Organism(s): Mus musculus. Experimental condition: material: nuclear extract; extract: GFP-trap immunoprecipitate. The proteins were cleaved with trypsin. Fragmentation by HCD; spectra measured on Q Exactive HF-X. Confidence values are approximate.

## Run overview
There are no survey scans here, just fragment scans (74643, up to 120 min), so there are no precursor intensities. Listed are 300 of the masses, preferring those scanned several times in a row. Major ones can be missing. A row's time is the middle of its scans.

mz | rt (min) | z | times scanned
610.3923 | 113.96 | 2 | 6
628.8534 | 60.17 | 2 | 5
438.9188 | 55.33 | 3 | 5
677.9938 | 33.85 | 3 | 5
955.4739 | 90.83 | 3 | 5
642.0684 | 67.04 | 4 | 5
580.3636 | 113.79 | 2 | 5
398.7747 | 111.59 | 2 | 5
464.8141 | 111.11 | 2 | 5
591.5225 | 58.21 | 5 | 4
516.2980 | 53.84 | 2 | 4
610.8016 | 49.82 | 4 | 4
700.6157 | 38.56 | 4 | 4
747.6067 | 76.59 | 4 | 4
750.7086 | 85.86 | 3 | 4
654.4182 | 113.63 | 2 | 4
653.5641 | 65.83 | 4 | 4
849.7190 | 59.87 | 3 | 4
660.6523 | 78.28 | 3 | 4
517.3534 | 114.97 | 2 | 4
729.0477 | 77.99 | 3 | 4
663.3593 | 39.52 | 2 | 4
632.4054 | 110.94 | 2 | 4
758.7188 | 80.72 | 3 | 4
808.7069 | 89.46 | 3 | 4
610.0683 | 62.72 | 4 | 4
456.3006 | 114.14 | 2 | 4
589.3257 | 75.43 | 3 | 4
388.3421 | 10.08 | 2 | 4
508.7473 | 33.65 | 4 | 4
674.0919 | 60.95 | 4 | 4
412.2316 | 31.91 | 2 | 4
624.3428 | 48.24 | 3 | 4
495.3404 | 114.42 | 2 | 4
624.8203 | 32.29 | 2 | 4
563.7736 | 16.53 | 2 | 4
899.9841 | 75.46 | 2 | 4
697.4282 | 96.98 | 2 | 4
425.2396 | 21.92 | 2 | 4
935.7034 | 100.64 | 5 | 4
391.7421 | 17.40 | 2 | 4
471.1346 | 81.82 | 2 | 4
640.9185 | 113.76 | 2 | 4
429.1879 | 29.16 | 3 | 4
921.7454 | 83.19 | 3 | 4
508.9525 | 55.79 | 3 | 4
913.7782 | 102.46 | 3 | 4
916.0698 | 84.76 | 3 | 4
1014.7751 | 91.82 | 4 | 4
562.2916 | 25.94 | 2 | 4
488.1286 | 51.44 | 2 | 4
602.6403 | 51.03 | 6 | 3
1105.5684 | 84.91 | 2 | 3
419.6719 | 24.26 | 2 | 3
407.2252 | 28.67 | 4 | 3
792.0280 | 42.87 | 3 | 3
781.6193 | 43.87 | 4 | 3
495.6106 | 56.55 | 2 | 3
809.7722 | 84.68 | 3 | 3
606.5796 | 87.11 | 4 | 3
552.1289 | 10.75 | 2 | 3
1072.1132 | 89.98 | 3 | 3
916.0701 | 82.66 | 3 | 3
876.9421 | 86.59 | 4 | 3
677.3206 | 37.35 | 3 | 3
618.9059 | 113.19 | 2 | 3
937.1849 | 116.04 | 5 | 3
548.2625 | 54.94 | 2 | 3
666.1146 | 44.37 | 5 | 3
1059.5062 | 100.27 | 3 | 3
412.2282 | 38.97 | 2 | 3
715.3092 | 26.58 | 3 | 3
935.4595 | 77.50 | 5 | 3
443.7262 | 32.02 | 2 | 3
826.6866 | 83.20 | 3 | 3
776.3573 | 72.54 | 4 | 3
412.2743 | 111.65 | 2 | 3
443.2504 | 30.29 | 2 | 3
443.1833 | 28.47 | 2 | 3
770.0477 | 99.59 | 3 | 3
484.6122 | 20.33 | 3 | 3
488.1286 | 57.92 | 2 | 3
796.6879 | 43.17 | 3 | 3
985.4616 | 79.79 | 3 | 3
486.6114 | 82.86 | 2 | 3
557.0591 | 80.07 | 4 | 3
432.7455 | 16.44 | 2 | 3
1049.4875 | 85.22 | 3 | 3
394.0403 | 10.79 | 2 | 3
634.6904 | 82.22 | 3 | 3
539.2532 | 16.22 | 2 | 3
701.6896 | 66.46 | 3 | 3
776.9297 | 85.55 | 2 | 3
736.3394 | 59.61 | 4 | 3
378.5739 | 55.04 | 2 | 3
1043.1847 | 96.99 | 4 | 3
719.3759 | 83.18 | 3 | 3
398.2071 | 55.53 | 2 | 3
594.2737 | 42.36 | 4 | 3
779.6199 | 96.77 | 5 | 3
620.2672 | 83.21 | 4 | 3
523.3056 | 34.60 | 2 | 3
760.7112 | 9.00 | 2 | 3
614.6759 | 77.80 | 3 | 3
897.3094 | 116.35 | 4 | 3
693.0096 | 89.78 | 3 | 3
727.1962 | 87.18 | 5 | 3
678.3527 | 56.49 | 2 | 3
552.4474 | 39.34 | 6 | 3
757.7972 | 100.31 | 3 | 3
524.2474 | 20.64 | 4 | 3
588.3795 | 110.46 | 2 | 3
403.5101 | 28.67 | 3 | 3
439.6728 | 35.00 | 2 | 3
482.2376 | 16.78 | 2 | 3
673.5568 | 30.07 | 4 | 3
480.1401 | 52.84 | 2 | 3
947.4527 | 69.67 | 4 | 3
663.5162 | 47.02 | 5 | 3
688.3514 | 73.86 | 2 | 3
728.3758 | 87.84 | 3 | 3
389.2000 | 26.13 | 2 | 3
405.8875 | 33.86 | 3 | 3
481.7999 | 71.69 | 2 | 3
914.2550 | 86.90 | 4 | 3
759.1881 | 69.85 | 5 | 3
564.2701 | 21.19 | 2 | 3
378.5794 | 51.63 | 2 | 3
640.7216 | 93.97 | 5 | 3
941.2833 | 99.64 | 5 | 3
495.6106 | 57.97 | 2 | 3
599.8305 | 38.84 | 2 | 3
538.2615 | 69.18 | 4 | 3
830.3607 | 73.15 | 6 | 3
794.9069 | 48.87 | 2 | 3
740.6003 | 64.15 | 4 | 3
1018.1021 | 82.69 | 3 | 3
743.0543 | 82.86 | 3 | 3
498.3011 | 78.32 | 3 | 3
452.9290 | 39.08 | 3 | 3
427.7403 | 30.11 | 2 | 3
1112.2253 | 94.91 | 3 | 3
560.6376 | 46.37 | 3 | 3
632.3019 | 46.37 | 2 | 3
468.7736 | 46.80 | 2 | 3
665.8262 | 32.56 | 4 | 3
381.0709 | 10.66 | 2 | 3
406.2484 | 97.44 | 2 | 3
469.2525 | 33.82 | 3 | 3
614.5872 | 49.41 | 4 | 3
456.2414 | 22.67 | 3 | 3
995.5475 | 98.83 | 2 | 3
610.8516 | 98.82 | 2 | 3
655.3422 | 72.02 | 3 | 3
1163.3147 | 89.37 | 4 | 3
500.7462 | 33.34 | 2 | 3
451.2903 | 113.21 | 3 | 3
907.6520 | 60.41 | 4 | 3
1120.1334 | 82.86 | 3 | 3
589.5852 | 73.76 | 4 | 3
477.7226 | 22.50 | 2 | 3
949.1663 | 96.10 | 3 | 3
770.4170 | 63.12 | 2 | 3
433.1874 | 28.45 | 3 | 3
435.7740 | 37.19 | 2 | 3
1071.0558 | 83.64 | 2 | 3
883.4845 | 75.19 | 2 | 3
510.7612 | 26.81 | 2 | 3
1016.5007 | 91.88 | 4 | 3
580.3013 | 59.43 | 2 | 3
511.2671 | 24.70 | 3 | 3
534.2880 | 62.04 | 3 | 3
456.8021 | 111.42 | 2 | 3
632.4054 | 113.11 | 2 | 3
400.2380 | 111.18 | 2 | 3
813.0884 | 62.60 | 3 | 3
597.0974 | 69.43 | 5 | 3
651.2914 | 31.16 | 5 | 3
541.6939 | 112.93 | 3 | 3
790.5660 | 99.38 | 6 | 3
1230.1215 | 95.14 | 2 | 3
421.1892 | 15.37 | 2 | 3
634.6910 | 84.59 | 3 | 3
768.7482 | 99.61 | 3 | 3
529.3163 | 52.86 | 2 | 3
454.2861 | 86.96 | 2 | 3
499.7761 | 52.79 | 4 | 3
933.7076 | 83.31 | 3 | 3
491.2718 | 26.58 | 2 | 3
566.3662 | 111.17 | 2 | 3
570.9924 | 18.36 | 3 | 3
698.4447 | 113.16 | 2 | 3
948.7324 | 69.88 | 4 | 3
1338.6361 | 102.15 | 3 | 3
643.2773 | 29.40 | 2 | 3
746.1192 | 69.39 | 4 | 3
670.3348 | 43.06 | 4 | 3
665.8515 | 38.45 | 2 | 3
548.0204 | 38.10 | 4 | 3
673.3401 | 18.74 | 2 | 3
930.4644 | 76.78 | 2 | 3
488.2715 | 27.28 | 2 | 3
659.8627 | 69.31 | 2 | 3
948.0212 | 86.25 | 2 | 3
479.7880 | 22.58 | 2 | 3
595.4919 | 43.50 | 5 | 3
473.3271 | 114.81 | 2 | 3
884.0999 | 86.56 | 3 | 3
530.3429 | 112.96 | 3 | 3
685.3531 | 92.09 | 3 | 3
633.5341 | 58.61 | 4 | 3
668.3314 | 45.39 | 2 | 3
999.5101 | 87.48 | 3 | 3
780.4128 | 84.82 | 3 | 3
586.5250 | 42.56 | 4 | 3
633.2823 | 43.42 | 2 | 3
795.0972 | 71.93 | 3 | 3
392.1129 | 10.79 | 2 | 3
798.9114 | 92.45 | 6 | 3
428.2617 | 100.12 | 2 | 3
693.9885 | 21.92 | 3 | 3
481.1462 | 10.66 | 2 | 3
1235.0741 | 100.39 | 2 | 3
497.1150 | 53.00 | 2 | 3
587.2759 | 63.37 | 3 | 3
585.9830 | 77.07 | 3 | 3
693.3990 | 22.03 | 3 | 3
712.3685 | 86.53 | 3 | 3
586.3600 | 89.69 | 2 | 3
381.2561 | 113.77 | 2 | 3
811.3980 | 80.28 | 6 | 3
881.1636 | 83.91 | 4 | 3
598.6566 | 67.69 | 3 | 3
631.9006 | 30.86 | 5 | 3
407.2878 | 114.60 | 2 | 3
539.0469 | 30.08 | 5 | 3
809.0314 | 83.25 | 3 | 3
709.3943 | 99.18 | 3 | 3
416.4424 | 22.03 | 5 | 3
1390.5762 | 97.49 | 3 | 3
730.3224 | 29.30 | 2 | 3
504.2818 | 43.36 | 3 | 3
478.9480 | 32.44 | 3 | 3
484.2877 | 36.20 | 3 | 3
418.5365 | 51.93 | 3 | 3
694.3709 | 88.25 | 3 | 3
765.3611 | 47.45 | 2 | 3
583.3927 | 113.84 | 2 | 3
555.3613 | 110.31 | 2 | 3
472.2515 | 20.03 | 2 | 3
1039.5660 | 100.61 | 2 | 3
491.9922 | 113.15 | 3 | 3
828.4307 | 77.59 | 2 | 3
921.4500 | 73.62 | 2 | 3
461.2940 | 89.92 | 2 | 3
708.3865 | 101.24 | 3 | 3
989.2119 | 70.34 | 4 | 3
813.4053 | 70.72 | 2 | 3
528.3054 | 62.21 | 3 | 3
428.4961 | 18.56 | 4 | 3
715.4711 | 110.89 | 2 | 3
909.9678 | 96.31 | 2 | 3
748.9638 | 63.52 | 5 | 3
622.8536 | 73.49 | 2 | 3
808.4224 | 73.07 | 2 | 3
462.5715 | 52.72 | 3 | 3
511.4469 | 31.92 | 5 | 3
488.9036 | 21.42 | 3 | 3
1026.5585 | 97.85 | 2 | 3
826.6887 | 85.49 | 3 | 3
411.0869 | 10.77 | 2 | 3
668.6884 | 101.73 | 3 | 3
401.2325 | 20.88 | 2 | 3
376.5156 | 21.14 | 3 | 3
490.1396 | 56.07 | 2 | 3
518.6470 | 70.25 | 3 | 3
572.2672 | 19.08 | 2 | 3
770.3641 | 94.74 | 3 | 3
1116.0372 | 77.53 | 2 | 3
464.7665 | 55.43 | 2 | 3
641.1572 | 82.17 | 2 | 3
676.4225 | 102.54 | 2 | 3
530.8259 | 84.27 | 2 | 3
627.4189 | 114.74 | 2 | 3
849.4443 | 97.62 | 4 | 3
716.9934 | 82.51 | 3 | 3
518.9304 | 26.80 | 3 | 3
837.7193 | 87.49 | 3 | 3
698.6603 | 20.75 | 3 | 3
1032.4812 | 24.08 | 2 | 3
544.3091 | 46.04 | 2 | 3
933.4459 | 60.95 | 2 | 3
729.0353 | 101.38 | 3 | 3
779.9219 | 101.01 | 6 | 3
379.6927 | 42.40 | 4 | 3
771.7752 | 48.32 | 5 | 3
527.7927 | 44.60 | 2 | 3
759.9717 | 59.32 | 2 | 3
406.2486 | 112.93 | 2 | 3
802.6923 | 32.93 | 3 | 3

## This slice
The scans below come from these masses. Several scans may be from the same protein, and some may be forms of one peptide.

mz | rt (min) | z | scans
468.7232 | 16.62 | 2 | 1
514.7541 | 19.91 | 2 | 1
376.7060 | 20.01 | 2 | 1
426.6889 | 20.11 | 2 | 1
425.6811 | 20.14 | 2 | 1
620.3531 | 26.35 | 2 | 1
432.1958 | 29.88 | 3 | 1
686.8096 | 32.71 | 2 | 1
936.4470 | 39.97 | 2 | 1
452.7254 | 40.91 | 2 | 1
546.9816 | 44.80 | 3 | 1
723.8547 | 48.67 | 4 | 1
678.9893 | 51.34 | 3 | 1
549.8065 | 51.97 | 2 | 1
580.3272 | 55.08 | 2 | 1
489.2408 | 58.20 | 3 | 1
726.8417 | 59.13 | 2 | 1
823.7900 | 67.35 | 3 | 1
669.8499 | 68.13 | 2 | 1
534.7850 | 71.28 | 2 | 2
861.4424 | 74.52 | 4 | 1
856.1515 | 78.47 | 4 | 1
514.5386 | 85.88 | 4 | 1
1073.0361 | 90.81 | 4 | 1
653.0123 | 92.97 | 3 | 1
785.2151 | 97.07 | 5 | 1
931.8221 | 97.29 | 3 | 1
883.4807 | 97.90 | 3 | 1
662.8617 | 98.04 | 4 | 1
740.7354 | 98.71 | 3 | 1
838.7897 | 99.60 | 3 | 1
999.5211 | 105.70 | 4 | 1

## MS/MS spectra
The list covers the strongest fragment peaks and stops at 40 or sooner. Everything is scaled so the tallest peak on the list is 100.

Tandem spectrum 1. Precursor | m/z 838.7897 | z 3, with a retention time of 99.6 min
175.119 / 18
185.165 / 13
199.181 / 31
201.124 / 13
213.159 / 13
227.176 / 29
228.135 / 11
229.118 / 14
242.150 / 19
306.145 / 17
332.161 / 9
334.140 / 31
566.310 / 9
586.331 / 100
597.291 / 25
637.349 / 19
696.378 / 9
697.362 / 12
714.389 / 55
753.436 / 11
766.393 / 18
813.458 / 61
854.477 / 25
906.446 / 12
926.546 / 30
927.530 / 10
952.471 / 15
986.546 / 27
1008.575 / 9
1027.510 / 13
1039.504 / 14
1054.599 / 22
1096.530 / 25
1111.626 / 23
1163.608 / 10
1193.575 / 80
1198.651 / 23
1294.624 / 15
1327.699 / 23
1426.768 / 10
Annotated peaks:
* 175.119 = y1 +R
* 566.310 = y4 +FML
* 637.349 = y5 +A
* 766.393 = y6 +E
* 952.471 = y7 +W
* 1039.504 = y8 +S
* 1096.530 = y9 +G
* 1193.575 = y10 +P
* 597.291 = y10²⁺
* 1294.624 = y11 +T
* 227.176 = b2 +LI
* 1008.575 = b8
* 199.181 = a2
Sequence: LILQPWKEVLTPGSWEAFMLR
Match confidence: almost certain, 99%

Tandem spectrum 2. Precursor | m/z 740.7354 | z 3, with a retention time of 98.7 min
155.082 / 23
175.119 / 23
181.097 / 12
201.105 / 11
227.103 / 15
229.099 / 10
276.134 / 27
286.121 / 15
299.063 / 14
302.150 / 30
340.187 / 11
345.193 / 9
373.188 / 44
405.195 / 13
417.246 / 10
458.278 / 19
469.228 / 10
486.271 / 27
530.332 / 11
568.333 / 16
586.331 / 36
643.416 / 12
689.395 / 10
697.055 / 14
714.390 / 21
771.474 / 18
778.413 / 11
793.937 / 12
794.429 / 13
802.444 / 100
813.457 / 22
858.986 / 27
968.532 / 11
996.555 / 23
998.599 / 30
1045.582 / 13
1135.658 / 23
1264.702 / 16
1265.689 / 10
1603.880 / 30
Annotated peaks:
* 175.119 = y1 +R
* 417.246 = y3 +IE
* 530.332 = y4 +L
* 643.416 = y5 +L
* 771.474 = y6 +Q
* 998.599 = y8 +NL
* 1135.658 = y9 +H
* 568.333 = y9²⁺
* 1264.702 = y10 +E
* 689.395 = y11²⁺ +L
* 1603.880 = y13 +PE
* 802.444 = y13²⁺
* 858.986 = y14²⁺ +L
* 996.555 = y17²⁺ +GFA
* 697.055 = y18³⁺ +P
* 229.099 = b2 +MP
* 286.121 = b3 +G
* 793.937 = y13-NH3²⁺
* 201.105 = a2
* 155.082 = int(PG)
* 227.103 = int(PE)
* 276.134 = int(GFA)
* 302.150 = int(PGF)
* 340.187 = int(LPE)
* 373.188 = int(PGFA)
* 469.228 = int(PELE)
* 486.271 = int(PGFAL)
Sequence: MPGFALPELEHNLQLLIER
Match confidence: almost certain, 99%

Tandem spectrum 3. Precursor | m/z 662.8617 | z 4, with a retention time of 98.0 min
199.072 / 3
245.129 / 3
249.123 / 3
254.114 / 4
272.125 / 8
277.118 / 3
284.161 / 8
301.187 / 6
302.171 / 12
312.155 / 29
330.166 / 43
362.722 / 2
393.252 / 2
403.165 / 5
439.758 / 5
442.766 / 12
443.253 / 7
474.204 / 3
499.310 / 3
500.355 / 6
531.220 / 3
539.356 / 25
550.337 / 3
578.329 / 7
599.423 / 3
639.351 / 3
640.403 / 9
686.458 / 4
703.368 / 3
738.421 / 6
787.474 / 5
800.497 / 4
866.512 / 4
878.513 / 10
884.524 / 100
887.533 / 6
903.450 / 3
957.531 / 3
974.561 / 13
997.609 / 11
Annotated peaks:
* 301.187 = y3 +PGK
* 362.722 = y8²⁺
* 878.513 = y10 +PG
* 439.758 = y10²⁺
* 272.125 = b3 +[Acetyl]-ASA
* 403.165 = b4 +M
* 474.204 = b5 +A
* 531.220 = b6 +G
* 284.161 = y3-NH3
* 254.114 = b3-H2O
Sequence: [Acetyl]-ASAMAGAGPAPGLPVAGGPVVPGPGVGIPGK
Match confidence: about even, 60%

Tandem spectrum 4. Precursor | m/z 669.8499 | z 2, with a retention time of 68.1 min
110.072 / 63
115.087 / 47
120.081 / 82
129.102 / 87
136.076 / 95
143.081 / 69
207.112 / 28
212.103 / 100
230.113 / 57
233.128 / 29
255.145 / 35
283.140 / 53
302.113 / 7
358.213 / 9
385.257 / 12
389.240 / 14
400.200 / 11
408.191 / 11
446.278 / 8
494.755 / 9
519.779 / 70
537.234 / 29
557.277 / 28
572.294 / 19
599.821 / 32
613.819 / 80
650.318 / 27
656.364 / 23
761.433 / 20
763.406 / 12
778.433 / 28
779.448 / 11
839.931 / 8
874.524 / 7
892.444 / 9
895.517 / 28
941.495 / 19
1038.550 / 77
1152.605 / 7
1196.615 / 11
Annotated peaks:
* 389.240 = y3 +LEK
* 778.433 = y6 +FEI
* 941.495 = y7 +Y
* 1038.550 = y8 +P
* 519.779 = y8²⁺
* 1196.615 = y10 +SA
* 143.081 = b2 +AA
* 230.113 = b3 +S
* 129.102 = y1-H2O
* 212.103 = b3-H2O
* 283.140 = b4-H2O
* 115.087 = a2
* 408.191 = int(PYF)
* 537.234 = int(PYFE)
* 650.318 = int(PYFEI)
* 763.406 = int(PYFEIL)
* 120.081 = immonium F
* 136.076 = immonium Y
Sequence: AASAPYFEILEK
Match confidence: almost certain, 99%

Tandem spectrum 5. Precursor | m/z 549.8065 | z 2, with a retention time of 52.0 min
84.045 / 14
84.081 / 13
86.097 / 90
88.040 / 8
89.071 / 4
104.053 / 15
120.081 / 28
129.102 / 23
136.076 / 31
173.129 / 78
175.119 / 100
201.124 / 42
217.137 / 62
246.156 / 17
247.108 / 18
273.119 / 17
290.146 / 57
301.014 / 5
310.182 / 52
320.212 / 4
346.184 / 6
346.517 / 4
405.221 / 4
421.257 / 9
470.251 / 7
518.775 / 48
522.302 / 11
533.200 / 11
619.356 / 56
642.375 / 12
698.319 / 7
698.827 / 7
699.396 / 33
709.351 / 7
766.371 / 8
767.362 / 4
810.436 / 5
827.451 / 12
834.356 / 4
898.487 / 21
Annotated peaks:
* 175.119 = y1 +R
* 246.156 = y2 +A
* 642.375 = y5 +PWI
* 699.396 = y6 +G
* 827.451 = y7 +Q
* 898.487 = y8 +A
* 201.124 = b2 +SL
* 810.436 = y7-NH3
* 173.129 = a2
* 84.045 = immonium Q-NH3
* 86.097 = immonium L/I
Sequence: SLAQGPWIAR
Match confidence: almost certain, 99%

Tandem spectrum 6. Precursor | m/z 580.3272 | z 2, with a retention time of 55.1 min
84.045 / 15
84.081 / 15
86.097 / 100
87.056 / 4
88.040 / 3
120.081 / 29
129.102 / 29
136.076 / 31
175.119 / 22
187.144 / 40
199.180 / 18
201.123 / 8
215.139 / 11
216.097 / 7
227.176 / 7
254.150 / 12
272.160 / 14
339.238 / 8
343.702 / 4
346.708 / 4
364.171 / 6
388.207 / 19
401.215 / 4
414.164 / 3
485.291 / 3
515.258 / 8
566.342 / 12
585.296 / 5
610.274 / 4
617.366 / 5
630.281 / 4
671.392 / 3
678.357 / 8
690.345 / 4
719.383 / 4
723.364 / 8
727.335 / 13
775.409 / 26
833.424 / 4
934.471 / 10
Annotated peaks:
* 175.119 = y1 +R
* 678.357 = y6
* 775.409 = y7 +P
* 388.207 = y7²⁺
* 272.160 = b3 +LGT
* 254.150 = b3-H2O
* 187.144 = int(TL-CO)
* 215.139 = int(TL)
* 86.097 = immonium L/I
* 120.081 = immonium F
Sequence: LGTLPPAFSTR
Match confidence: more likely than not, 70%

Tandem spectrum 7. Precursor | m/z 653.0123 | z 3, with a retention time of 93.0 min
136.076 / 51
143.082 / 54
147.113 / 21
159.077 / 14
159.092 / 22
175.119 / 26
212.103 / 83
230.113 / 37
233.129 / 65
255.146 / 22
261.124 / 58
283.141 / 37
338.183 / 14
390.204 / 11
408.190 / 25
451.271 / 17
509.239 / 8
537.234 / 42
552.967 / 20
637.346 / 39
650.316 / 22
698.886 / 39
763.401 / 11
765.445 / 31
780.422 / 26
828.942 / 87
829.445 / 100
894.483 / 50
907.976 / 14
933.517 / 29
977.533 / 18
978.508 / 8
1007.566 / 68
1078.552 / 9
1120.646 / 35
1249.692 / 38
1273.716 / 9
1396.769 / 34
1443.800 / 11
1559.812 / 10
Compared with scan 4, the neutral mass is about 618.33 Da heavier. Recurring here: scan 4's b2 and b3. Shifted by that mass, divided by the ion's charge: scan 4's y3 to 1007.566 (y7 here), y6 to 1396.769 (y10 here), y7 to 1559.812 (y11 here), y8²⁺ to 828.942 (y12²⁺ here).
Annotated peaks:
* 175.119 = y1 +R
* 338.183 = y2 +Y
* 451.271 = y3 +I
* 637.346 = y4 +W
* 765.445 = y5 +K
* 894.483 = y6 +E
* 1007.566 = y7 +L
* 1120.646 = y8 +I
* 1249.692 = y9 +E
* 1396.769 = y10 +F
* 698.886 = y10²⁺
* 1559.812 = y11 +Y
* 780.422 = y11²⁺
* 828.942 = y12²⁺ +P
* 907.976 = y14²⁺ +SA
* 143.082 = b2 +AA
* 230.113 = b3 +S
* 212.103 = b3-H2O
* 283.141 = b4-H2O
* 159.077 = int(AS)
* 233.129 = int(PY-CO)
* 261.124 = int(PY)
* 390.204 = int(FEI)
* 408.190 = int(PYF)
* 537.234 = int(PYFE)
* 650.316 = int(PYFEI)
* 763.401 = int(PYFEIL)
* 136.076 = immonium Y
* 159.092 = immonium W
* 829.445 = y12²⁺+i
Sequence: AASAPYFEILEKWIYR
Match confidence: almost certain, 99%

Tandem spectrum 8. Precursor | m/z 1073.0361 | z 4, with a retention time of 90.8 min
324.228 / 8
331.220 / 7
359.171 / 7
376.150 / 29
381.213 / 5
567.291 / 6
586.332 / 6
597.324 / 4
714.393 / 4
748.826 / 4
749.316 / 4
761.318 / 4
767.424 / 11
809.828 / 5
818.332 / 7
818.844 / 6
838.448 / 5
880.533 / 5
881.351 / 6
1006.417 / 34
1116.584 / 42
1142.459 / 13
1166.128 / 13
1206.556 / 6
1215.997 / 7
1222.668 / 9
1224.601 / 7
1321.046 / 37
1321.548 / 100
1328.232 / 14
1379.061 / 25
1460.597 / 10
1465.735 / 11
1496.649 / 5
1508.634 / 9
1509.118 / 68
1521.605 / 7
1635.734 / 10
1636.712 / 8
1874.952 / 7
Annotated peaks:
* 381.213 = y3 +FSK
* 567.291 = y4 +W
* 838.448 = y7 +ASL
* 1224.601 = y10 +EEQ
* 1465.735 = y12 +LQ
* 1116.584 = y19²⁺
* 1166.128 = y20²⁺ +V
* 1222.668 = y21²⁺ +L
* 1521.605 = b13
* 761.318 = b13²⁺
* 818.332 = b14²⁺ +N
* 1206.556 = y10-H2O
* 1874.952 = y16-H2O
* 359.171 = b3-H2O
* 809.828 = b14-NH3²⁺
* 324.228 = int(PLL)
* 597.324 = int(PLEEK)
Sequence: FTQVDDNKEEEGENPLLVPLEEKAVLQEEQASLWFSK
Match confidence: highly likely, 90%

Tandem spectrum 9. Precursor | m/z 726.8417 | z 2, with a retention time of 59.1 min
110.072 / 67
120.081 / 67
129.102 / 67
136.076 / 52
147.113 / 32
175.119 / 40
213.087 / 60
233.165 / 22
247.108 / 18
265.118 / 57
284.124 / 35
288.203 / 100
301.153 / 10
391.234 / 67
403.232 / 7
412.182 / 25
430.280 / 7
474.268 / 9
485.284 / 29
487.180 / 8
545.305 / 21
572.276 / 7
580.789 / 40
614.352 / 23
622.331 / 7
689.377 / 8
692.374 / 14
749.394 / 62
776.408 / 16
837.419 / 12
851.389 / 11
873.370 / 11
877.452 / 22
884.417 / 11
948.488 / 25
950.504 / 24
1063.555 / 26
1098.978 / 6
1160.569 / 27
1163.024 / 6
Annotated peaks:
* 175.119 = y1 +R
* 288.203 = y2 +I
* 403.232 = y3 +D
* 474.268 = y4 +A
* 545.305 = y5 +A
* 692.374 = y6 +F
* 749.394 = y7 +G
* 877.452 = y8 +Q
* 948.488 = y9 +A
* 1160.569 = y11 +PD
* 580.789 = y11²⁺
* 572.276 = y11-NH3²⁺
* 487.180 = b4-H2O
* 265.118 = a2
* 213.087 = int(PD)
* 284.124 = int(PDA)
* 412.182 = int(PDAQ)
* 120.081 = immonium F
* 136.076 = immonium Y
Sequence: EYPDAQGFAADIR
Match confidence: almost certain, 99%
Probably co-isolated: HGVNTISQIIPFK [z=2] - y1 147.113, y3 391.234, b6 622.331, b8 837.419, b9 950.504

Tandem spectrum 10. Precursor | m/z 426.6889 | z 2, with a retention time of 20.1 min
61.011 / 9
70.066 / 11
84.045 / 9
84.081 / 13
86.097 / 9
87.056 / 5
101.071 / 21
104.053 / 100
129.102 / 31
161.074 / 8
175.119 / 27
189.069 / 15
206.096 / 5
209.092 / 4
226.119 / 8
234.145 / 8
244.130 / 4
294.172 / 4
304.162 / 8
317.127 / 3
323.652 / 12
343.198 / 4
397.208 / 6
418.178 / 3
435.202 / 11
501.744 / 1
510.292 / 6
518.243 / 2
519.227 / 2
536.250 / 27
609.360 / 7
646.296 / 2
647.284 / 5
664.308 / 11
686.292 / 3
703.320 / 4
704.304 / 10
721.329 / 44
Annotated peaks:
* 175.119 = y1 +R
* 304.162 = y2 +E
* 435.202 = y3 +M
* 536.250 = y4 +T
* 664.308 = y5 +Q
* 721.329 = y6 +G
* 189.069 = b2 +MG
* 317.127 = b3 +Q
* 418.178 = b4 +T
* 518.243 = y4-H2O
* 519.227 = y4-NH3
* 646.296 = y5-H2O
* 647.284 = y5-NH3
* 323.652 = y5-H2O²⁺
* 703.320 = y6-H2O
* 704.304 = y6-NH3
* 161.074 = a2
* 84.045 = immonium E-H2O
* 101.071 = immonium Q
* 104.053 = immonium M
Sequence: MGQTMER
Match confidence: almost certain, 99%
Probably co-isolated: KDVIYSK [z=2] - y2 234.145, b2 244.130, b3 343.198, y3 397.208, y4 510.292, y5 609.360

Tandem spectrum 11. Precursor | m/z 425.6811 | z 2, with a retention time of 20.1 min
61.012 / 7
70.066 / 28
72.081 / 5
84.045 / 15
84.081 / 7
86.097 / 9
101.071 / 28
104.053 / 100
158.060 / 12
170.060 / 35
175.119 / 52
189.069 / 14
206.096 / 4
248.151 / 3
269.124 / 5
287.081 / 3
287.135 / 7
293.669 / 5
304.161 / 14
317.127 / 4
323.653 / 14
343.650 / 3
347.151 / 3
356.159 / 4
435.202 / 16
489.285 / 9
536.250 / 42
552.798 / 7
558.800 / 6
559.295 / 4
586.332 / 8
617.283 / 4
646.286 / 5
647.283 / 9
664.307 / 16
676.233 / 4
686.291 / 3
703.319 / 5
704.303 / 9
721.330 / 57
Annotated peaks: no ion series assigned
Sequence: unknown

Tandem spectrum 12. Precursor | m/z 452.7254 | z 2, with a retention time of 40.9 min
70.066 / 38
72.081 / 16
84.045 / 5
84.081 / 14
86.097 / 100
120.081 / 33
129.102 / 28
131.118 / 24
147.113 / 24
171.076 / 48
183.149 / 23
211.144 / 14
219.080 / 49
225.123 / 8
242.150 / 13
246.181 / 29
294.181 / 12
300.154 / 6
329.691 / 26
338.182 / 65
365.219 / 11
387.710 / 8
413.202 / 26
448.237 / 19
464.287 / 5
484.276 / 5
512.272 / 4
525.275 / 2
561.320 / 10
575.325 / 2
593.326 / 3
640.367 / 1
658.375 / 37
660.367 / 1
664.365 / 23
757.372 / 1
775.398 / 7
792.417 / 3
Annotated peaks:
* 147.113 = y1 +K
* 246.181 = y2 +V
* 448.237 = y4 +SD
* 561.320 = y5 +I
* 658.375 = y6 +P
* 329.691 = y6²⁺
* 129.102 = y1-H2O
* 640.367 = y6-H2O
* 219.080 = a2
* 183.149 = int(PI-CO)
* 211.144 = int(PI)
* 413.202 = int(PISD)
* 512.272 = int(PISDV)
* 70.066 = immonium P
* 72.081 = immonium V
* 84.081 = immonium K-NH3
* 86.097 = immonium L/I
Sequence: DMPISDVK
Match confidence: highly likely, 90%

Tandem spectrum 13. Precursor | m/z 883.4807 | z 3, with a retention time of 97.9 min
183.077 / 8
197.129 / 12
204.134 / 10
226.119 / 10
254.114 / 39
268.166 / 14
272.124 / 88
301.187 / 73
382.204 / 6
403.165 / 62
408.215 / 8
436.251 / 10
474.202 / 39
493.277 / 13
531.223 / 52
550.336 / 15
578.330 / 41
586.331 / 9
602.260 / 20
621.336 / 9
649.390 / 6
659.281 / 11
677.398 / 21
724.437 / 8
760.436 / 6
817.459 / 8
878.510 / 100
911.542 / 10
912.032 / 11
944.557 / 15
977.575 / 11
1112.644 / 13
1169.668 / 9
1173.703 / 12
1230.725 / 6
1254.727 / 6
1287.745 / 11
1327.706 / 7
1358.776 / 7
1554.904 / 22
Annotated peaks:
* 204.134 = y2 +GK
* 301.187 = y3 +P
* 724.437 = y8
* 878.510 = y10 +PG
* 977.575 = y11 +V
* 1173.703 = y13 +PV
* 1230.725 = y14 +G
* 1287.745 = y15 +G
* 1358.776 = y16 +A
* 1554.904 = y18 +PV
* 911.542 = y21²⁺ +PGL
* 272.124 = b3 +[Acetyl]-ASA
* 403.165 = b4 +M
* 474.202 = b5 +A
* 531.223 = b6 +G
* 602.260 = b7 +A
* 659.281 = b8 +G
* 183.077 = b2-H2O
* 254.114 = b3-H2O
* 197.129 = int(PV)
* 226.119 = int(AGP)
* 268.166 = int(PGL)
Sequence: [Acetyl]-ASAMAGAGPAPGLPVAGGPVVPGPGVGIPGK
Match confidence: almost certain, 99%

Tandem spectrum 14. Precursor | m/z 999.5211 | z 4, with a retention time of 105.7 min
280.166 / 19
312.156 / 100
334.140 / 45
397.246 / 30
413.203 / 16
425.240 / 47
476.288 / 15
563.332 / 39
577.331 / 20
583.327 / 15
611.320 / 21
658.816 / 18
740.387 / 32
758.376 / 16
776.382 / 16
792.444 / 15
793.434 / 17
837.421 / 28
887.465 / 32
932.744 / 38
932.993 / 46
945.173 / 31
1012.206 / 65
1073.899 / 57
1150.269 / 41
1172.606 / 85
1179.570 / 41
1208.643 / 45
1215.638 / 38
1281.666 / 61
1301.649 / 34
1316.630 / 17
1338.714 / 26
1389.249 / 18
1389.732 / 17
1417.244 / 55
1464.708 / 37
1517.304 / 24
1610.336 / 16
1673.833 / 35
Annotated peaks:
* 563.332 = y4
* 1179.570 = y10
* 1316.630 = y11 +H
* 658.816 = y11²⁺
* 1673.833 = y14 +PLF
* 837.421 = y14²⁺
* 1172.606 = y20²⁺
* 1281.666 = y22²⁺ +FA
* 1417.244 = y25²⁺ +GTI
* 945.173 = y25³⁺
* 1517.304 = y27²⁺ +SI
* 1610.336 = y28²⁺ +W
* 1073.899 = y28³⁺
* 776.382 = b7
* 334.140 = b3-H2O
* 758.376 = b7-H2O
* 312.156 = int(PVD)
* 413.203 = int(TPVD)
* 425.240 = int(PVDI)
* 611.320 = int(PVDIW)
Sequence: YSTPVDIWSIGTIFAELATKKPLFHGDSEIDQLFR
Match confidence: highly likely, 90%

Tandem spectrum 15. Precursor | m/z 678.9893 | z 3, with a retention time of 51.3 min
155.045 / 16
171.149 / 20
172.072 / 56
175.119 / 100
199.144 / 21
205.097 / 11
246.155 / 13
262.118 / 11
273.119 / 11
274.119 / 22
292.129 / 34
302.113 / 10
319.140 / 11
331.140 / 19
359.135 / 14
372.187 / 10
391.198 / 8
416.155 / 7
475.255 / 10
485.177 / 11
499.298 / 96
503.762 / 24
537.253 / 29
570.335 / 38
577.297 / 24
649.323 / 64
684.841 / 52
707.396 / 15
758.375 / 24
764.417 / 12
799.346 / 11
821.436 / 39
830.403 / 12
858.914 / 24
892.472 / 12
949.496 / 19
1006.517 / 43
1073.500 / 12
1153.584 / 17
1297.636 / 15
Annotated peaks:
* 175.119 = y1 +R
* 246.155 = y2 +A
* 499.298 = y5 +PGV
* 570.335 = y6 +A
* 707.396 = y7 +H
* 764.417 = y8 +G
* 821.436 = y9 +G
* 892.472 = y10 +A
* 949.496 = y11 +G
* 475.255 = y11²⁺
* 1006.517 = y12 +G
* 503.762 = y12²⁺
* 1153.584 = y13 +F
* 577.297 = y13²⁺
* 1297.636 = y15 +GS
* 649.323 = y15²⁺
* 684.841 = y16²⁺ +A
* 758.375 = y17²⁺ +F
* 830.403 = y19²⁺ +GS
* 858.914 = y20²⁺ +G
* 172.072 = b2 +GN
* 319.140 = b3 +F
* 155.045 = b2-NH3
* 302.113 = b3-NH3
* 359.135 = b4-NH3
* 416.155 = b5-NH3
* 205.097 = int(FG)
* 262.118 = int(NF)
* 274.119 = int(GSF-H2O)
* 292.129 = int(GSF)
Sequence: GNFGGSFAGSFGGAGGHAPGVAR
Match confidence: almost certain, 99%

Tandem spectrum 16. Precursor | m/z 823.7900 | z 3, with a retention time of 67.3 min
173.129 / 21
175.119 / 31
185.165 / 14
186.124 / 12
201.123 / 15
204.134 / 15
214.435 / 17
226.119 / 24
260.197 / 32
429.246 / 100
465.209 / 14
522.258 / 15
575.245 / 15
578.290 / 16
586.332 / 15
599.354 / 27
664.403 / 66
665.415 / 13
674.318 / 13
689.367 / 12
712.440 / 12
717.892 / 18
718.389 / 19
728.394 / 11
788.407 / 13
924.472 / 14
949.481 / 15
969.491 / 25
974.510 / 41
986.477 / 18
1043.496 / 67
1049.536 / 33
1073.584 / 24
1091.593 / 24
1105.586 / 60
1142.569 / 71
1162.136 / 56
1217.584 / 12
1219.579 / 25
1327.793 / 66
Annotated peaks:
* 260.197 = y2 +LK
* 1327.793 = y12
* 664.403 = y12²⁺
* 599.354 = b5
* 728.394 = b6 +E
* 986.477 = b8 +EE
* 1043.496 = b9 +G
* 522.258 = b9²⁺
* 1142.569 = b10 +V
* 1105.586 = b20²⁺
* 1162.136 = b21²⁺ +L
* 1091.593 = y20-H2O²⁺
* 173.129 = int(IS-CO)
* 201.123 = int(IS)
Sequence: IRLESEEEGVPSTAIREISLLK
Match confidence: highly likely, 90%

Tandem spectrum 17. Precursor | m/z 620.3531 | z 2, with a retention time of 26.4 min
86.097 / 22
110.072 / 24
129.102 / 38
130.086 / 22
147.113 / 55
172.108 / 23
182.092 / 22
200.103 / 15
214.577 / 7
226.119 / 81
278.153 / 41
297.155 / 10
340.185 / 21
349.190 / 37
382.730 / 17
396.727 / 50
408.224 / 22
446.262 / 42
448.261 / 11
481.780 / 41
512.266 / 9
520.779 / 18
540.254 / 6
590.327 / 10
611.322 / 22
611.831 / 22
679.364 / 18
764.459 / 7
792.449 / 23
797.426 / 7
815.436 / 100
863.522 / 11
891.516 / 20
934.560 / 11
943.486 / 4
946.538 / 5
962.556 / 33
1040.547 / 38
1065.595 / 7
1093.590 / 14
Annotated peaks:
* 147.113 = y1 +K
* 278.153 = y2 +M
* 349.190 = y3 +A
* 448.261 = y4 +V
* 946.538 = y9
* 679.364 = b6
* 340.185 = b6²⁺
* 792.449 = b7 +I
* 396.727 = b7²⁺
* 891.516 = b8 +V
* 446.262 = b8²⁺
* 962.556 = b9 +A
* 481.780 = b9²⁺
* 1093.590 = b10 +M
* 129.102 = y1-H2O
* 130.086 = y1-NH3
* 863.522 = a8
* 934.560 = a9
* 1065.595 = a10
* 86.097 = immonium L/I
* 110.072 = immonium H
Sequence: HRVTGQIVAMK
Match confidence: almost certain, 99%
Probably co-isolated: QAPQPQSSLQR [z=2] - b2 200.103, b3 297.155, y5 590.327, y7 815.436, y9 1040.547

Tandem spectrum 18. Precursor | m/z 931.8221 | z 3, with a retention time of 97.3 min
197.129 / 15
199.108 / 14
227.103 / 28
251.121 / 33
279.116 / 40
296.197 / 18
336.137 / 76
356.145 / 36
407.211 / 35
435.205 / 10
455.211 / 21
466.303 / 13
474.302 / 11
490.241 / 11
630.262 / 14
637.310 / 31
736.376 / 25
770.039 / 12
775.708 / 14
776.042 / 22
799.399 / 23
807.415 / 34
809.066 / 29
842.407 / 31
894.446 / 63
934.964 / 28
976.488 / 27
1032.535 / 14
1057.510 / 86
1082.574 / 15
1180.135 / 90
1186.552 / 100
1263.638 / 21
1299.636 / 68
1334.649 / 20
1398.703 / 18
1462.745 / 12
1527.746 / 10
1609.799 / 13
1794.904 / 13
Annotated peaks:
* 474.302 = y4
* 1334.649 = y12
* 1462.745 = y13 +K
* 1609.799 = y14 +F
* 1794.904 = y16 +NA
* 1032.535 = y19²⁺ +VAV
* 1180.135 = y22²⁺ +PVV
* 279.116 = b2 +MF
* 336.137 = b3 +G
* 435.205 = b4 +V
* 251.121 = a2
* 407.211 = a4
* 296.197 = int(VPV)
* 466.303 = int(PVVVA)
Sequence: MFGVPVVVAVNAFKTDTDAELDLVSR
Match confidence: about even, 40%

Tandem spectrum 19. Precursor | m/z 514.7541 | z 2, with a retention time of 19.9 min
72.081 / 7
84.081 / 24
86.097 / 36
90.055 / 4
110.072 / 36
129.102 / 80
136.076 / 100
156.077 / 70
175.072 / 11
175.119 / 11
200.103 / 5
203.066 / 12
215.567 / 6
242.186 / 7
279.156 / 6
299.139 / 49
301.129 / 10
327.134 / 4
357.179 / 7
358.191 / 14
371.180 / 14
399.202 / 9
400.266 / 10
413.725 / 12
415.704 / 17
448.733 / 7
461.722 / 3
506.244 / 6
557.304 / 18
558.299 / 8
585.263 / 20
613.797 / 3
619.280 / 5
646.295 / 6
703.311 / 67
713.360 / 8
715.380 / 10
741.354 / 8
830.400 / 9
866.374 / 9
Annotated peaks:
* 156.077 = y1 +H
* 399.202 = y4 +SGV
* 585.263 = y6 +AD
* 713.360 = y7 +K
* 357.179 = y7²⁺
* 413.725 = y8²⁺ +L
* 203.066 = b2 +SD
* 175.072 = a2
* 506.244 = parent-NH3²⁺
* 72.081 = immonium V
* 84.081 = immonium K-NH3
* 86.097 = immonium L/I
* 110.072 = immonium H
Sequence: SDLKADSGVH
Match confidence: almost certain, 99%

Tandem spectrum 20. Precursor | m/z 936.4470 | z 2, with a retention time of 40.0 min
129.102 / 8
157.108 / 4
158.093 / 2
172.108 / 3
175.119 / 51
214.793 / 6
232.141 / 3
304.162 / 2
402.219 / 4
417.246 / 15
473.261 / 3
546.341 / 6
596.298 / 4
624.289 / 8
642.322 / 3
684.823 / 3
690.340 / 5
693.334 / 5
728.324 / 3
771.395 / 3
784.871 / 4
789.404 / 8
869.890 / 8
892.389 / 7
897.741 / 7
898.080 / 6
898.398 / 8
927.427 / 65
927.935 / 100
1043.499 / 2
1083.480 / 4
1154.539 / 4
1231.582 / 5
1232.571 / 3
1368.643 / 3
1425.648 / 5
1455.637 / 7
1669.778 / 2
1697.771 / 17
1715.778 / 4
Annotated peaks:
* 175.119 = y1 +R
* 304.162 = y2 +E
* 417.246 = y3 +I
* 690.340 = y6 +GSE
* 789.404 = y7 +V
* 596.298 = y10²⁺ +MDR
* 693.334 = y12²⁺ +HG
* 624.289 = b7
* 1083.480 = b11
* 1455.637 = b15
* 728.324 = b15²⁺
* 784.871 = b16²⁺ +I
* 1697.771 = b17 +E
* 157.108 = y1-H2O
* 158.093 = y1-NH3
* 771.395 = y7-H2O
* 1043.499 = y9-NH3
* 1231.582 = y11-NH3
* 1368.643 = y12-NH3
* 684.823 = y12-NH3²⁺
* 1425.648 = y13-NH3
* 1669.778 = a17
* 927.427 = parent-H2O²⁺
* 927.935 = parent-NH3²⁺
Sequence: MGAGLGHGMDRVGSEIER
Match confidence: highly likely, 90%

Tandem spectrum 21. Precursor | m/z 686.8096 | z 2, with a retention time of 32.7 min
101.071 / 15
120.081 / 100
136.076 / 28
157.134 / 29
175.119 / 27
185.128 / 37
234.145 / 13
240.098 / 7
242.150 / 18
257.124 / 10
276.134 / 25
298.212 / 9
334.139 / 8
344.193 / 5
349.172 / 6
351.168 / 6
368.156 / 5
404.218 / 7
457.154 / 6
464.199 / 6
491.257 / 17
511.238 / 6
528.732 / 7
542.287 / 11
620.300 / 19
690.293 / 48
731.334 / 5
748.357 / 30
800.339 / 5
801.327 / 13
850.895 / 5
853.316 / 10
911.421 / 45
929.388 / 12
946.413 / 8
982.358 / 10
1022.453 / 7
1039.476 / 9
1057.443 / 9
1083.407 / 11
Annotated peaks:
* 175.119 = y1 +R
* 491.257 = y4 +SQT
* 620.300 = y5 +E
* 748.357 = y6 +Q
* 911.421 = y7 +Y
* 1039.476 = y8 +Q
* 334.139 = b3 +ADF
* 731.334 = y6-NH3
* 1022.453 = y8-NH3
* 511.238 = y8-H2O²⁺
* 276.134 = int(FQ)
* 101.071 = immonium Q
* 120.081 = immonium F
* 136.076 = immonium Y
Sequence: ADFQYQESQTR
Match confidence: almost certain, 99%
Probably co-isolated: ALLQQQPEDDSK [z=2] - b2 185.128, y2 234.145, b3 298.212, y3 349.172, y4 464.199, y6 690.293, y8 946.413

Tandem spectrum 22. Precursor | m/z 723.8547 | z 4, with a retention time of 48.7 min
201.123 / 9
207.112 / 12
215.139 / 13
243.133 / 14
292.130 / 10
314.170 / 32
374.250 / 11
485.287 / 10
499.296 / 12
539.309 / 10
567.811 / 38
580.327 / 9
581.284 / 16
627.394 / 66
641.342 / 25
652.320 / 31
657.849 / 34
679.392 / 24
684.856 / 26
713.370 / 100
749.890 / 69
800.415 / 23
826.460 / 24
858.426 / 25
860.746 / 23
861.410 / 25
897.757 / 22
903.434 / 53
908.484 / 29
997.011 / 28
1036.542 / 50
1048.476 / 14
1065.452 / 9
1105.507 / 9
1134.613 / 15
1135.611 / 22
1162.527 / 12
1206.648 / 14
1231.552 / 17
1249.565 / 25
Annotated peaks:
* 374.250 = y3 +ARK
* 627.394 = y6 +PGV
* 1134.613 = y13
* 567.811 = y13²⁺
* 641.342 = y14²⁺ +F
* 684.856 = y15²⁺ +S
* 713.370 = y16²⁺ +G
* 903.434 = y28³⁺
* 314.170 = b3 +AIE
* 1048.476 = b9
* 1105.507 = b10 +G
* 1162.527 = b11 +G
* 1249.565 = b12 +S
* 1231.552 = b12-H2O
* 215.139 = int(IE-CO)
* 243.133 = int(IE)
* 292.130 = int(GSF)
Sequence: AIEMERGNFGGSFAGSFGGAGGHAPGVARK
Match confidence: highly likely, 90%

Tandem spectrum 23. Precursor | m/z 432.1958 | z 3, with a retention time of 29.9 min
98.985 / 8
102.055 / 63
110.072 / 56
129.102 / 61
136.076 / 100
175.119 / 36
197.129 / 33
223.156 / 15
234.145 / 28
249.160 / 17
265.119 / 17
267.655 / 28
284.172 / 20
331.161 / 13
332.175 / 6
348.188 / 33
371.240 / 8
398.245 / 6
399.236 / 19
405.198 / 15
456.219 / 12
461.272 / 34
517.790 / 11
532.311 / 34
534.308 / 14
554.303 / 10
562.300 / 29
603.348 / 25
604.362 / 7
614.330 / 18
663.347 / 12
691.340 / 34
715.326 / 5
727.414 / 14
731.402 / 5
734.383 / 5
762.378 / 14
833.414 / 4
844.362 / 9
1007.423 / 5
Annotated peaks: no ion series assigned
Sequence: none found

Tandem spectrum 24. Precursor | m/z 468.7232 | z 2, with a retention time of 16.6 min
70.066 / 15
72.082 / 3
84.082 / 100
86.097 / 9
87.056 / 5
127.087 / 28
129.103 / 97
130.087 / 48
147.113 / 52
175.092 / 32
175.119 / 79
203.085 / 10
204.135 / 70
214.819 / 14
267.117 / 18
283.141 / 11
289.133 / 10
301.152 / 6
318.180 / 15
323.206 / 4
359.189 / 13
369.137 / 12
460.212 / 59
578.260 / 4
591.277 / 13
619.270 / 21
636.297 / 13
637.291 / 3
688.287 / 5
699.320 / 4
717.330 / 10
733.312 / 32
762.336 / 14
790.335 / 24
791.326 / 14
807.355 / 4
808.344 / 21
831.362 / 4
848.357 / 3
Annotated peaks:
* 147.113 = y1 +K
* 204.135 = y2 +G
* 318.180 = y3 +N
* 578.260 = y5 +EM
* 203.085 = b2 +AM
* 359.189 = b3 +R
* 619.270 = b5 +EM
* 733.312 = b6 +N
* 790.335 = b7 +G
* 129.103 = y1-H2O
* 130.087 = y1-NH3
* 301.152 = y3-NH3
* 717.330 = y6-NH3
* 175.092 = a2
* 591.277 = a5
* 762.336 = a7
* 460.212 = parent-NH3²⁺
* 84.082 = immonium K-NH3
* 87.056 = immonium N
Sequence: AMREMNGK
Match confidence: almost certain, 99%

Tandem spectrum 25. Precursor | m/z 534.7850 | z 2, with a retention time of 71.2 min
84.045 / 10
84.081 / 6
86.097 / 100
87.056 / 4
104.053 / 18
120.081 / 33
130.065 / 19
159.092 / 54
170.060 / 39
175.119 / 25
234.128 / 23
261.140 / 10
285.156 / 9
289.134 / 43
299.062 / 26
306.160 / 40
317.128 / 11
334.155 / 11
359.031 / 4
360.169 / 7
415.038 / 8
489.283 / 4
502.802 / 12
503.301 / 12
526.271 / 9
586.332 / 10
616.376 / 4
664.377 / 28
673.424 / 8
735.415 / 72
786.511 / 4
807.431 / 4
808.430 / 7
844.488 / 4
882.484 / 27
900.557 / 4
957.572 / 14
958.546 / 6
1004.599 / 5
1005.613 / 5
Annotated peaks:
* 175.119 = y1 +R
* 664.377 = y6
* 735.415 = y7 +A
* 882.484 = y8 +F
* 334.155 = b2 +WF
* 306.160 = a2
* 526.271 = parent-NH3²⁺
* 86.097 = immonium L/I
* 120.081 = immonium F
* 159.092 = immonium W
Sequence: WFAGAFTLR
Match confidence: almost certain, 99%

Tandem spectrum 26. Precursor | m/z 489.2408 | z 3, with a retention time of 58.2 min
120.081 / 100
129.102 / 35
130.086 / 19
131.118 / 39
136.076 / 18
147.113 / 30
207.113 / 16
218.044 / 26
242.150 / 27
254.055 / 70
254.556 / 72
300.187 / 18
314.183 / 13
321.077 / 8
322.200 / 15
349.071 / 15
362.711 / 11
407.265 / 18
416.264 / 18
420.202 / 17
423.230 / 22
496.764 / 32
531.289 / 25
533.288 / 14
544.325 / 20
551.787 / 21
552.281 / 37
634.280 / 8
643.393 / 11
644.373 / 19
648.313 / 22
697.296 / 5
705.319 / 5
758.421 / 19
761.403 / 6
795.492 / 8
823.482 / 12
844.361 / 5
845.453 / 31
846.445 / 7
Annotated peaks:
* 420.202 = y3 +MNR
* 533.288 = y4 +I
* 648.313 = y5 +D
* 761.403 = y6 +L
* 634.280 = b5
* 705.319 = b6 +A
* 120.081 = immonium F
Sequence: DKFNEALDIMNR
Match confidence: highly likely, 90%

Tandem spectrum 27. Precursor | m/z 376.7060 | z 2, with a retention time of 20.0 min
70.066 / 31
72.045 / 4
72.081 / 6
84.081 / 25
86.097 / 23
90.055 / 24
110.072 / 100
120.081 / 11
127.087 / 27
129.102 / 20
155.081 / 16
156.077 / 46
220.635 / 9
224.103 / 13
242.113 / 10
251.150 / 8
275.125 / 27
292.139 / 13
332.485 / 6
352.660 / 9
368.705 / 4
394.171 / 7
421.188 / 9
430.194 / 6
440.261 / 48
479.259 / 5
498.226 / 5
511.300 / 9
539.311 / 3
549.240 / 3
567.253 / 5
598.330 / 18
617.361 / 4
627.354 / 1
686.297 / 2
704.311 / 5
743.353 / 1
Annotated peaks:
* 440.261 = y4
* 220.635 = y4²⁺
* 511.300 = y5 +A
* 598.330 = y6 +S
* 155.081 = b2 +GP
* 242.113 = b3 +S
* 224.103 = b3-H2O
* 127.087 = a2
* 70.066 = immonium P
Sequence: GPSAPAPR
Match confidence: highly likely, 90%

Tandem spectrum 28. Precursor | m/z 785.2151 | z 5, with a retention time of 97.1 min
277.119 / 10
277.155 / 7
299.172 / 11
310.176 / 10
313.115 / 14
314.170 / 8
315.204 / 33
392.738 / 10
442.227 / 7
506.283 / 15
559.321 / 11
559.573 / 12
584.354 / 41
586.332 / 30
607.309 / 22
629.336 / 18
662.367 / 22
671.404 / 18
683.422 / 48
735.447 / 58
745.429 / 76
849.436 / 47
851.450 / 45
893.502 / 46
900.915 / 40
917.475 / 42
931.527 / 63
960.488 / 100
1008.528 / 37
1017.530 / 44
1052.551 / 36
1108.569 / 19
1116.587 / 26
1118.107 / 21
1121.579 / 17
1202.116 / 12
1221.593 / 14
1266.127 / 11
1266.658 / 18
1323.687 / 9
Annotated peaks:
* 851.450 = y14²⁺
* 960.488 = y16²⁺ +SM
* 1052.551 = y18²⁺ +AI
* 1116.587 = y19²⁺ +Q
* 584.354 = b6
* 683.422 = b7 +V
* 392.738 = b8²⁺ +T
* 931.527 = b9 +F
* 1008.528 = y17-NH3²⁺
* 629.336 = b12-H2O²⁺
* 1323.687 = b25-H2O²⁺
* 299.172 = int(AVQ)
* 314.170 = int(IEA)
Sequence: SRGIGIVTFEQSIEAVQAISMFNGQLLFDRPMHVK with an M+3 precursor
Match confidence: highly likely, 90%

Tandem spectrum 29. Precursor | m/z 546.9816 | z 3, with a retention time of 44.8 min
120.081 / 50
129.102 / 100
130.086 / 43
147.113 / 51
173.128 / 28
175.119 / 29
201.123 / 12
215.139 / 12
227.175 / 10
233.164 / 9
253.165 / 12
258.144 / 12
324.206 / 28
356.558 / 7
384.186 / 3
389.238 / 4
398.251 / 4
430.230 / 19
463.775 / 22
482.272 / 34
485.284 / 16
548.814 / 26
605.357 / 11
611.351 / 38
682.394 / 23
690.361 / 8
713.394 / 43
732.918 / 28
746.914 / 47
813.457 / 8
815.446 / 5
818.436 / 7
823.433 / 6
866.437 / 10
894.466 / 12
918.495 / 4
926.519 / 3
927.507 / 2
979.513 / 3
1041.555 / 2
Annotated peaks:
* 147.113 = y1 +K
* 430.230 = y4 +PGE
* 813.457 = y7 +NRL
* 463.775 = y8²⁺ +I
* 398.251 = b3 +RQL
* 485.284 = b4 +S
* 713.394 = b6 +LD
* 548.814 = b9²⁺ +INR
* 605.357 = b10²⁺ +L
* 682.394 = b12²⁺ +PG
* 746.914 = b13²⁺ +E
* 129.102 = y1-H2O
* 130.086 = y1-NH3
* 258.144 = y2-H2O
* 732.918 = y13-H2O²⁺
* 173.128 = int(LS-CO)
* 201.123 = int(LS)
Sequence: RQLSLDINRLPGEK
Match confidence: almost certain, 99%

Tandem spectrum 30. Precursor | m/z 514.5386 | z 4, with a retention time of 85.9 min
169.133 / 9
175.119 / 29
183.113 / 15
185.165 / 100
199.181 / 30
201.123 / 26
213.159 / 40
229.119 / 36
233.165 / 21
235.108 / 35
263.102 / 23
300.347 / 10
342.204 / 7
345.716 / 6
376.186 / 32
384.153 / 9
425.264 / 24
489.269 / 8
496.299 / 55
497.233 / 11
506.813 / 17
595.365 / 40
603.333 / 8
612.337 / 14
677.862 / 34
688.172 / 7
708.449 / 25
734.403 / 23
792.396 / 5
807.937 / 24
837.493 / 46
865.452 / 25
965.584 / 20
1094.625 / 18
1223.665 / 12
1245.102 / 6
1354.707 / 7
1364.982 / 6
Annotated peaks:
* 175.119 = y1 +R
* 425.264 = y3 +HL
* 496.299 = y4 +A
* 595.365 = y5 +V
* 708.449 = y6 +L
* 837.493 = y7 +E
* 965.584 = y8 +K
* 1094.625 = y9 +E
* 1223.665 = y10 +E
* 612.337 = y10²⁺
* 1354.707 = y11 +M
* 677.862 = y11²⁺
* 734.403 = y12²⁺ +L
* 807.937 = y13²⁺ +F
* 865.452 = y14²⁺ +D
* 213.159 = b2 +VL
* 603.333 = y10-H2O²⁺
* 185.165 = a2
* 201.123 = int(LD-CO)
* 229.119 = int(LD)
* 235.108 = int(DF-CO)
* 263.102 = int(DF)
* 342.204 = int(LLD)
* 376.186 = int(LDF)
* 489.269 = int(LLDF)
Sequence: VLLDFLMEEKELVAHLR
Match confidence: almost certain, 99%

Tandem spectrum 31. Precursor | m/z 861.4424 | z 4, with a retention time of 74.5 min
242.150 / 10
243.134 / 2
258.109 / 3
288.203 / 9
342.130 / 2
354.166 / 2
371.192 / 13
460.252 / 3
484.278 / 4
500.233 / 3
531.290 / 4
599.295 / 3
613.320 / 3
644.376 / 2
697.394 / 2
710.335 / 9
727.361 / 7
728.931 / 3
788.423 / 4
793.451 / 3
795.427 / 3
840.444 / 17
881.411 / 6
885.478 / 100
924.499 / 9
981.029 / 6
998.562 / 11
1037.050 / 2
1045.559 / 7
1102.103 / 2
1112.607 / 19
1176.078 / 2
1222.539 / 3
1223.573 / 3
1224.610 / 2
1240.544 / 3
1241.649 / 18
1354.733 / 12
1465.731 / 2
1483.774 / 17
Annotated peaks:
* 728.931 = y12²⁺
* 793.451 = y13²⁺ +E
* 924.499 = y15²⁺ +DF
* 981.029 = y16²⁺ +I
* 1045.559 = y17²⁺ +E
* 1102.103 = y18²⁺ +I
* 1240.544 = b11
* 1037.050 = y17-NH3²⁺
* 881.411 = b8-H2O
* 1222.539 = b11-H2O
Sequence: EPSLRDSNPDEIEIDFETLKPTTLRELER
Match confidence: about even, 60%

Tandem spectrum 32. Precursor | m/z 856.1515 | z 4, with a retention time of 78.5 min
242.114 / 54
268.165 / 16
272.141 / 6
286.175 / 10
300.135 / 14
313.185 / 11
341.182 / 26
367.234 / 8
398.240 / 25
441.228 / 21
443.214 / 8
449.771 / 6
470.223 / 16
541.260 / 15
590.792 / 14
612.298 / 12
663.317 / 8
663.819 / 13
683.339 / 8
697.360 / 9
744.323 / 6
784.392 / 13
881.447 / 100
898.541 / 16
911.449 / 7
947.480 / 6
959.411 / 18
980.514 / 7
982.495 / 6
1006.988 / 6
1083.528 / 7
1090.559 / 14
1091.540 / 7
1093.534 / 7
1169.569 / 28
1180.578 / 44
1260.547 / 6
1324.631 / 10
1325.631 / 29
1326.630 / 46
Annotated peaks:
* 398.240 = y4
* 697.360 = y8
* 784.392 = y9 +S
* 881.447 = y10 +P
* 441.228 = y10²⁺
* 980.514 = y11 +V
* 1083.528 = y12 +C
* 1180.578 = y13 +P
* 590.792 = y13²⁺
* 242.114 = b3 +[Acetyl]-AAG
* 341.182 = b4 +V
* 470.223 = b5 +E
* 541.260 = b6 +A
* 612.298 = b7 +A
* 683.339 = b8 +A
* 911.449 = b10 +EV
* 313.185 = a4
* 300.135 = int(PCV)
* 744.323 = int(PKMEEE)
Sequence: [Acetyl]-AAGVEAAAEVAATEPKMEEESGAPCVPSGNGAPGPK
Match confidence: highly likely, 90%

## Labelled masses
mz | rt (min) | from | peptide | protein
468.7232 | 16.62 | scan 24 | AMREMNGK | Rbm42
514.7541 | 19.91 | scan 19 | SDLKADSGVH | Sap30
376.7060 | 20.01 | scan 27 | GPSAPAPR | Tubgcp2
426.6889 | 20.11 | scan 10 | MGQTMER | Hnrnpm
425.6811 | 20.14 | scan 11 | no label | -
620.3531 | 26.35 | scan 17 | HRVTGQIVAMK | Cdk1
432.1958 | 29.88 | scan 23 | no label | -
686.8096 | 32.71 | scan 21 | ADFQYQESQTR | Fam76a
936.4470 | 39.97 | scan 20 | MGAGLGHGMDRVGSEIER | Hnrnpm
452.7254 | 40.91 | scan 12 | DMPISDVK | Znf296
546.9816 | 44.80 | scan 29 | RQLSLDINRLPGEK | Brd3
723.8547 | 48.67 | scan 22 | AIEMERGNFGGSFAGSFGGAGGHAPGVARK | Hnrnpm
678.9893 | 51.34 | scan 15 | GNFGGSFAGSFGGAGGHAPGVAR | Hnrnpm
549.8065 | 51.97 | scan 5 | SLAQGPWIAR | Znf296
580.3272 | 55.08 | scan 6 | LGTLPPAFSTR (uncertain) | Snd1, if the peptide is right
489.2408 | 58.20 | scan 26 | DKFNEALDIMNR | Tfip11
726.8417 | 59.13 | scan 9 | EYPDAQGFAADIR | Brd3
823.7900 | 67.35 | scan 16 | IRLESEEEGVPSTAIREISLLK | Cdk1
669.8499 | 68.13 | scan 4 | AASAPYFEILEK | Tubgcp2
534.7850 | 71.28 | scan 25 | WFAGAFTLR | Tubgcp2
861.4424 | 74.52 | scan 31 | EPSLRDSNPDEIEIDFETLKPTTLRELER (uncertain) | Brd3, if the peptide is right
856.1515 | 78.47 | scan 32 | [Acetyl]-AAGVEAAAEVAATEPKMEEESGAPCVPSGNGAPGPK | Hnrnpm
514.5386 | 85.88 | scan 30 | VLLDFLMEEKELVAHLR | Tubgcp2
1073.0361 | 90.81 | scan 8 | FTQVDDNKEEEGENPLLVPLEEKAVLQEEQASLWFSK | Ftsj3
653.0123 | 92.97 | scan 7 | AASAPYFEILEKWIYR | Tubgcp2
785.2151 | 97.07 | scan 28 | SRGIGIVTFEQSIEAVQAISMFNGQLLFDRPMHVK with an M+3 precursor | Hnrnpm
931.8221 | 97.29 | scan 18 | MFGVPVVVAVNAFKTDTDAELDLVSR (only a guess) | -
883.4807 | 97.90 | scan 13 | [Acetyl]-ASAMAGAGPAPGLPVAGGPVVPGPGVGIPGK | Rbm42
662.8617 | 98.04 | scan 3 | [Acetyl]-ASAMAGAGPAPGLPVAGGPVVPGPGVGIPGK (uncertain) | Rbm42, if the peptide is right
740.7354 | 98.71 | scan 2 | MPGFALPELEHNLQLLIER | Tfip11
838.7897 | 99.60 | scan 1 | LILQPWKEVLTPGSWEAFMLR | Tfip11
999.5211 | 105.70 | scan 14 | YSTPVDIWSIGTIFAELATKKPLFHGDSEIDQLFR | Cdk1

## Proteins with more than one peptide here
- Scans 1, 2 and 26: 3 peptides of Tuftelin-interacting protein 11 (Tfip11, Q9ERA6). These scans cover residues 313-331, 591-611 and 703-714 of its 838 residues.
- Scans 4, 7, 25, 27 and 30: 5 peptides of Gamma-tubulin complex component 2 (Tubgcp2, Q921G8). These scans cover residues 382-397, 498-514, 675-683 and 892-899 of its 905 residues.
- Scans 5 and 12: 2 peptides of Zinc finger protein 296 (Znf296, E9Q6W4). These scans cover residues 38-55 of its 445 residues.
- Scans 9 and 29: 2 peptides of Bromodomain-containing protein 3 (Brd3, Q8K2F0). These scans cover residues 368-380 and 579-592 of its 726 residues. Scan 31 may belong here too.
- Scans 10, 15, 20, 22, 28 and 32: 6 peptides of Heterogeneous nuclear ribonucleoprotein M (Hnrnpm, Q9D0E1). These scans cover residues 2-37, 242-276, 418-435, 471-477 and 621-650 of its 729 residues.
- Scans 13 and 24: 2 peptides of RNA-binding protein 42 (Rbm42, Q91V81). These scans cover residues 2-32 and 436-443 of its 478 residues. Scan 3 may belong here too.
- Scans 14, 16 and 17: 3 peptides of Cyclin-dependent kinase 1 (Cdk1, P11440). These scans cover residues 23-33, 35-56 and 181-215 of its 297 residues.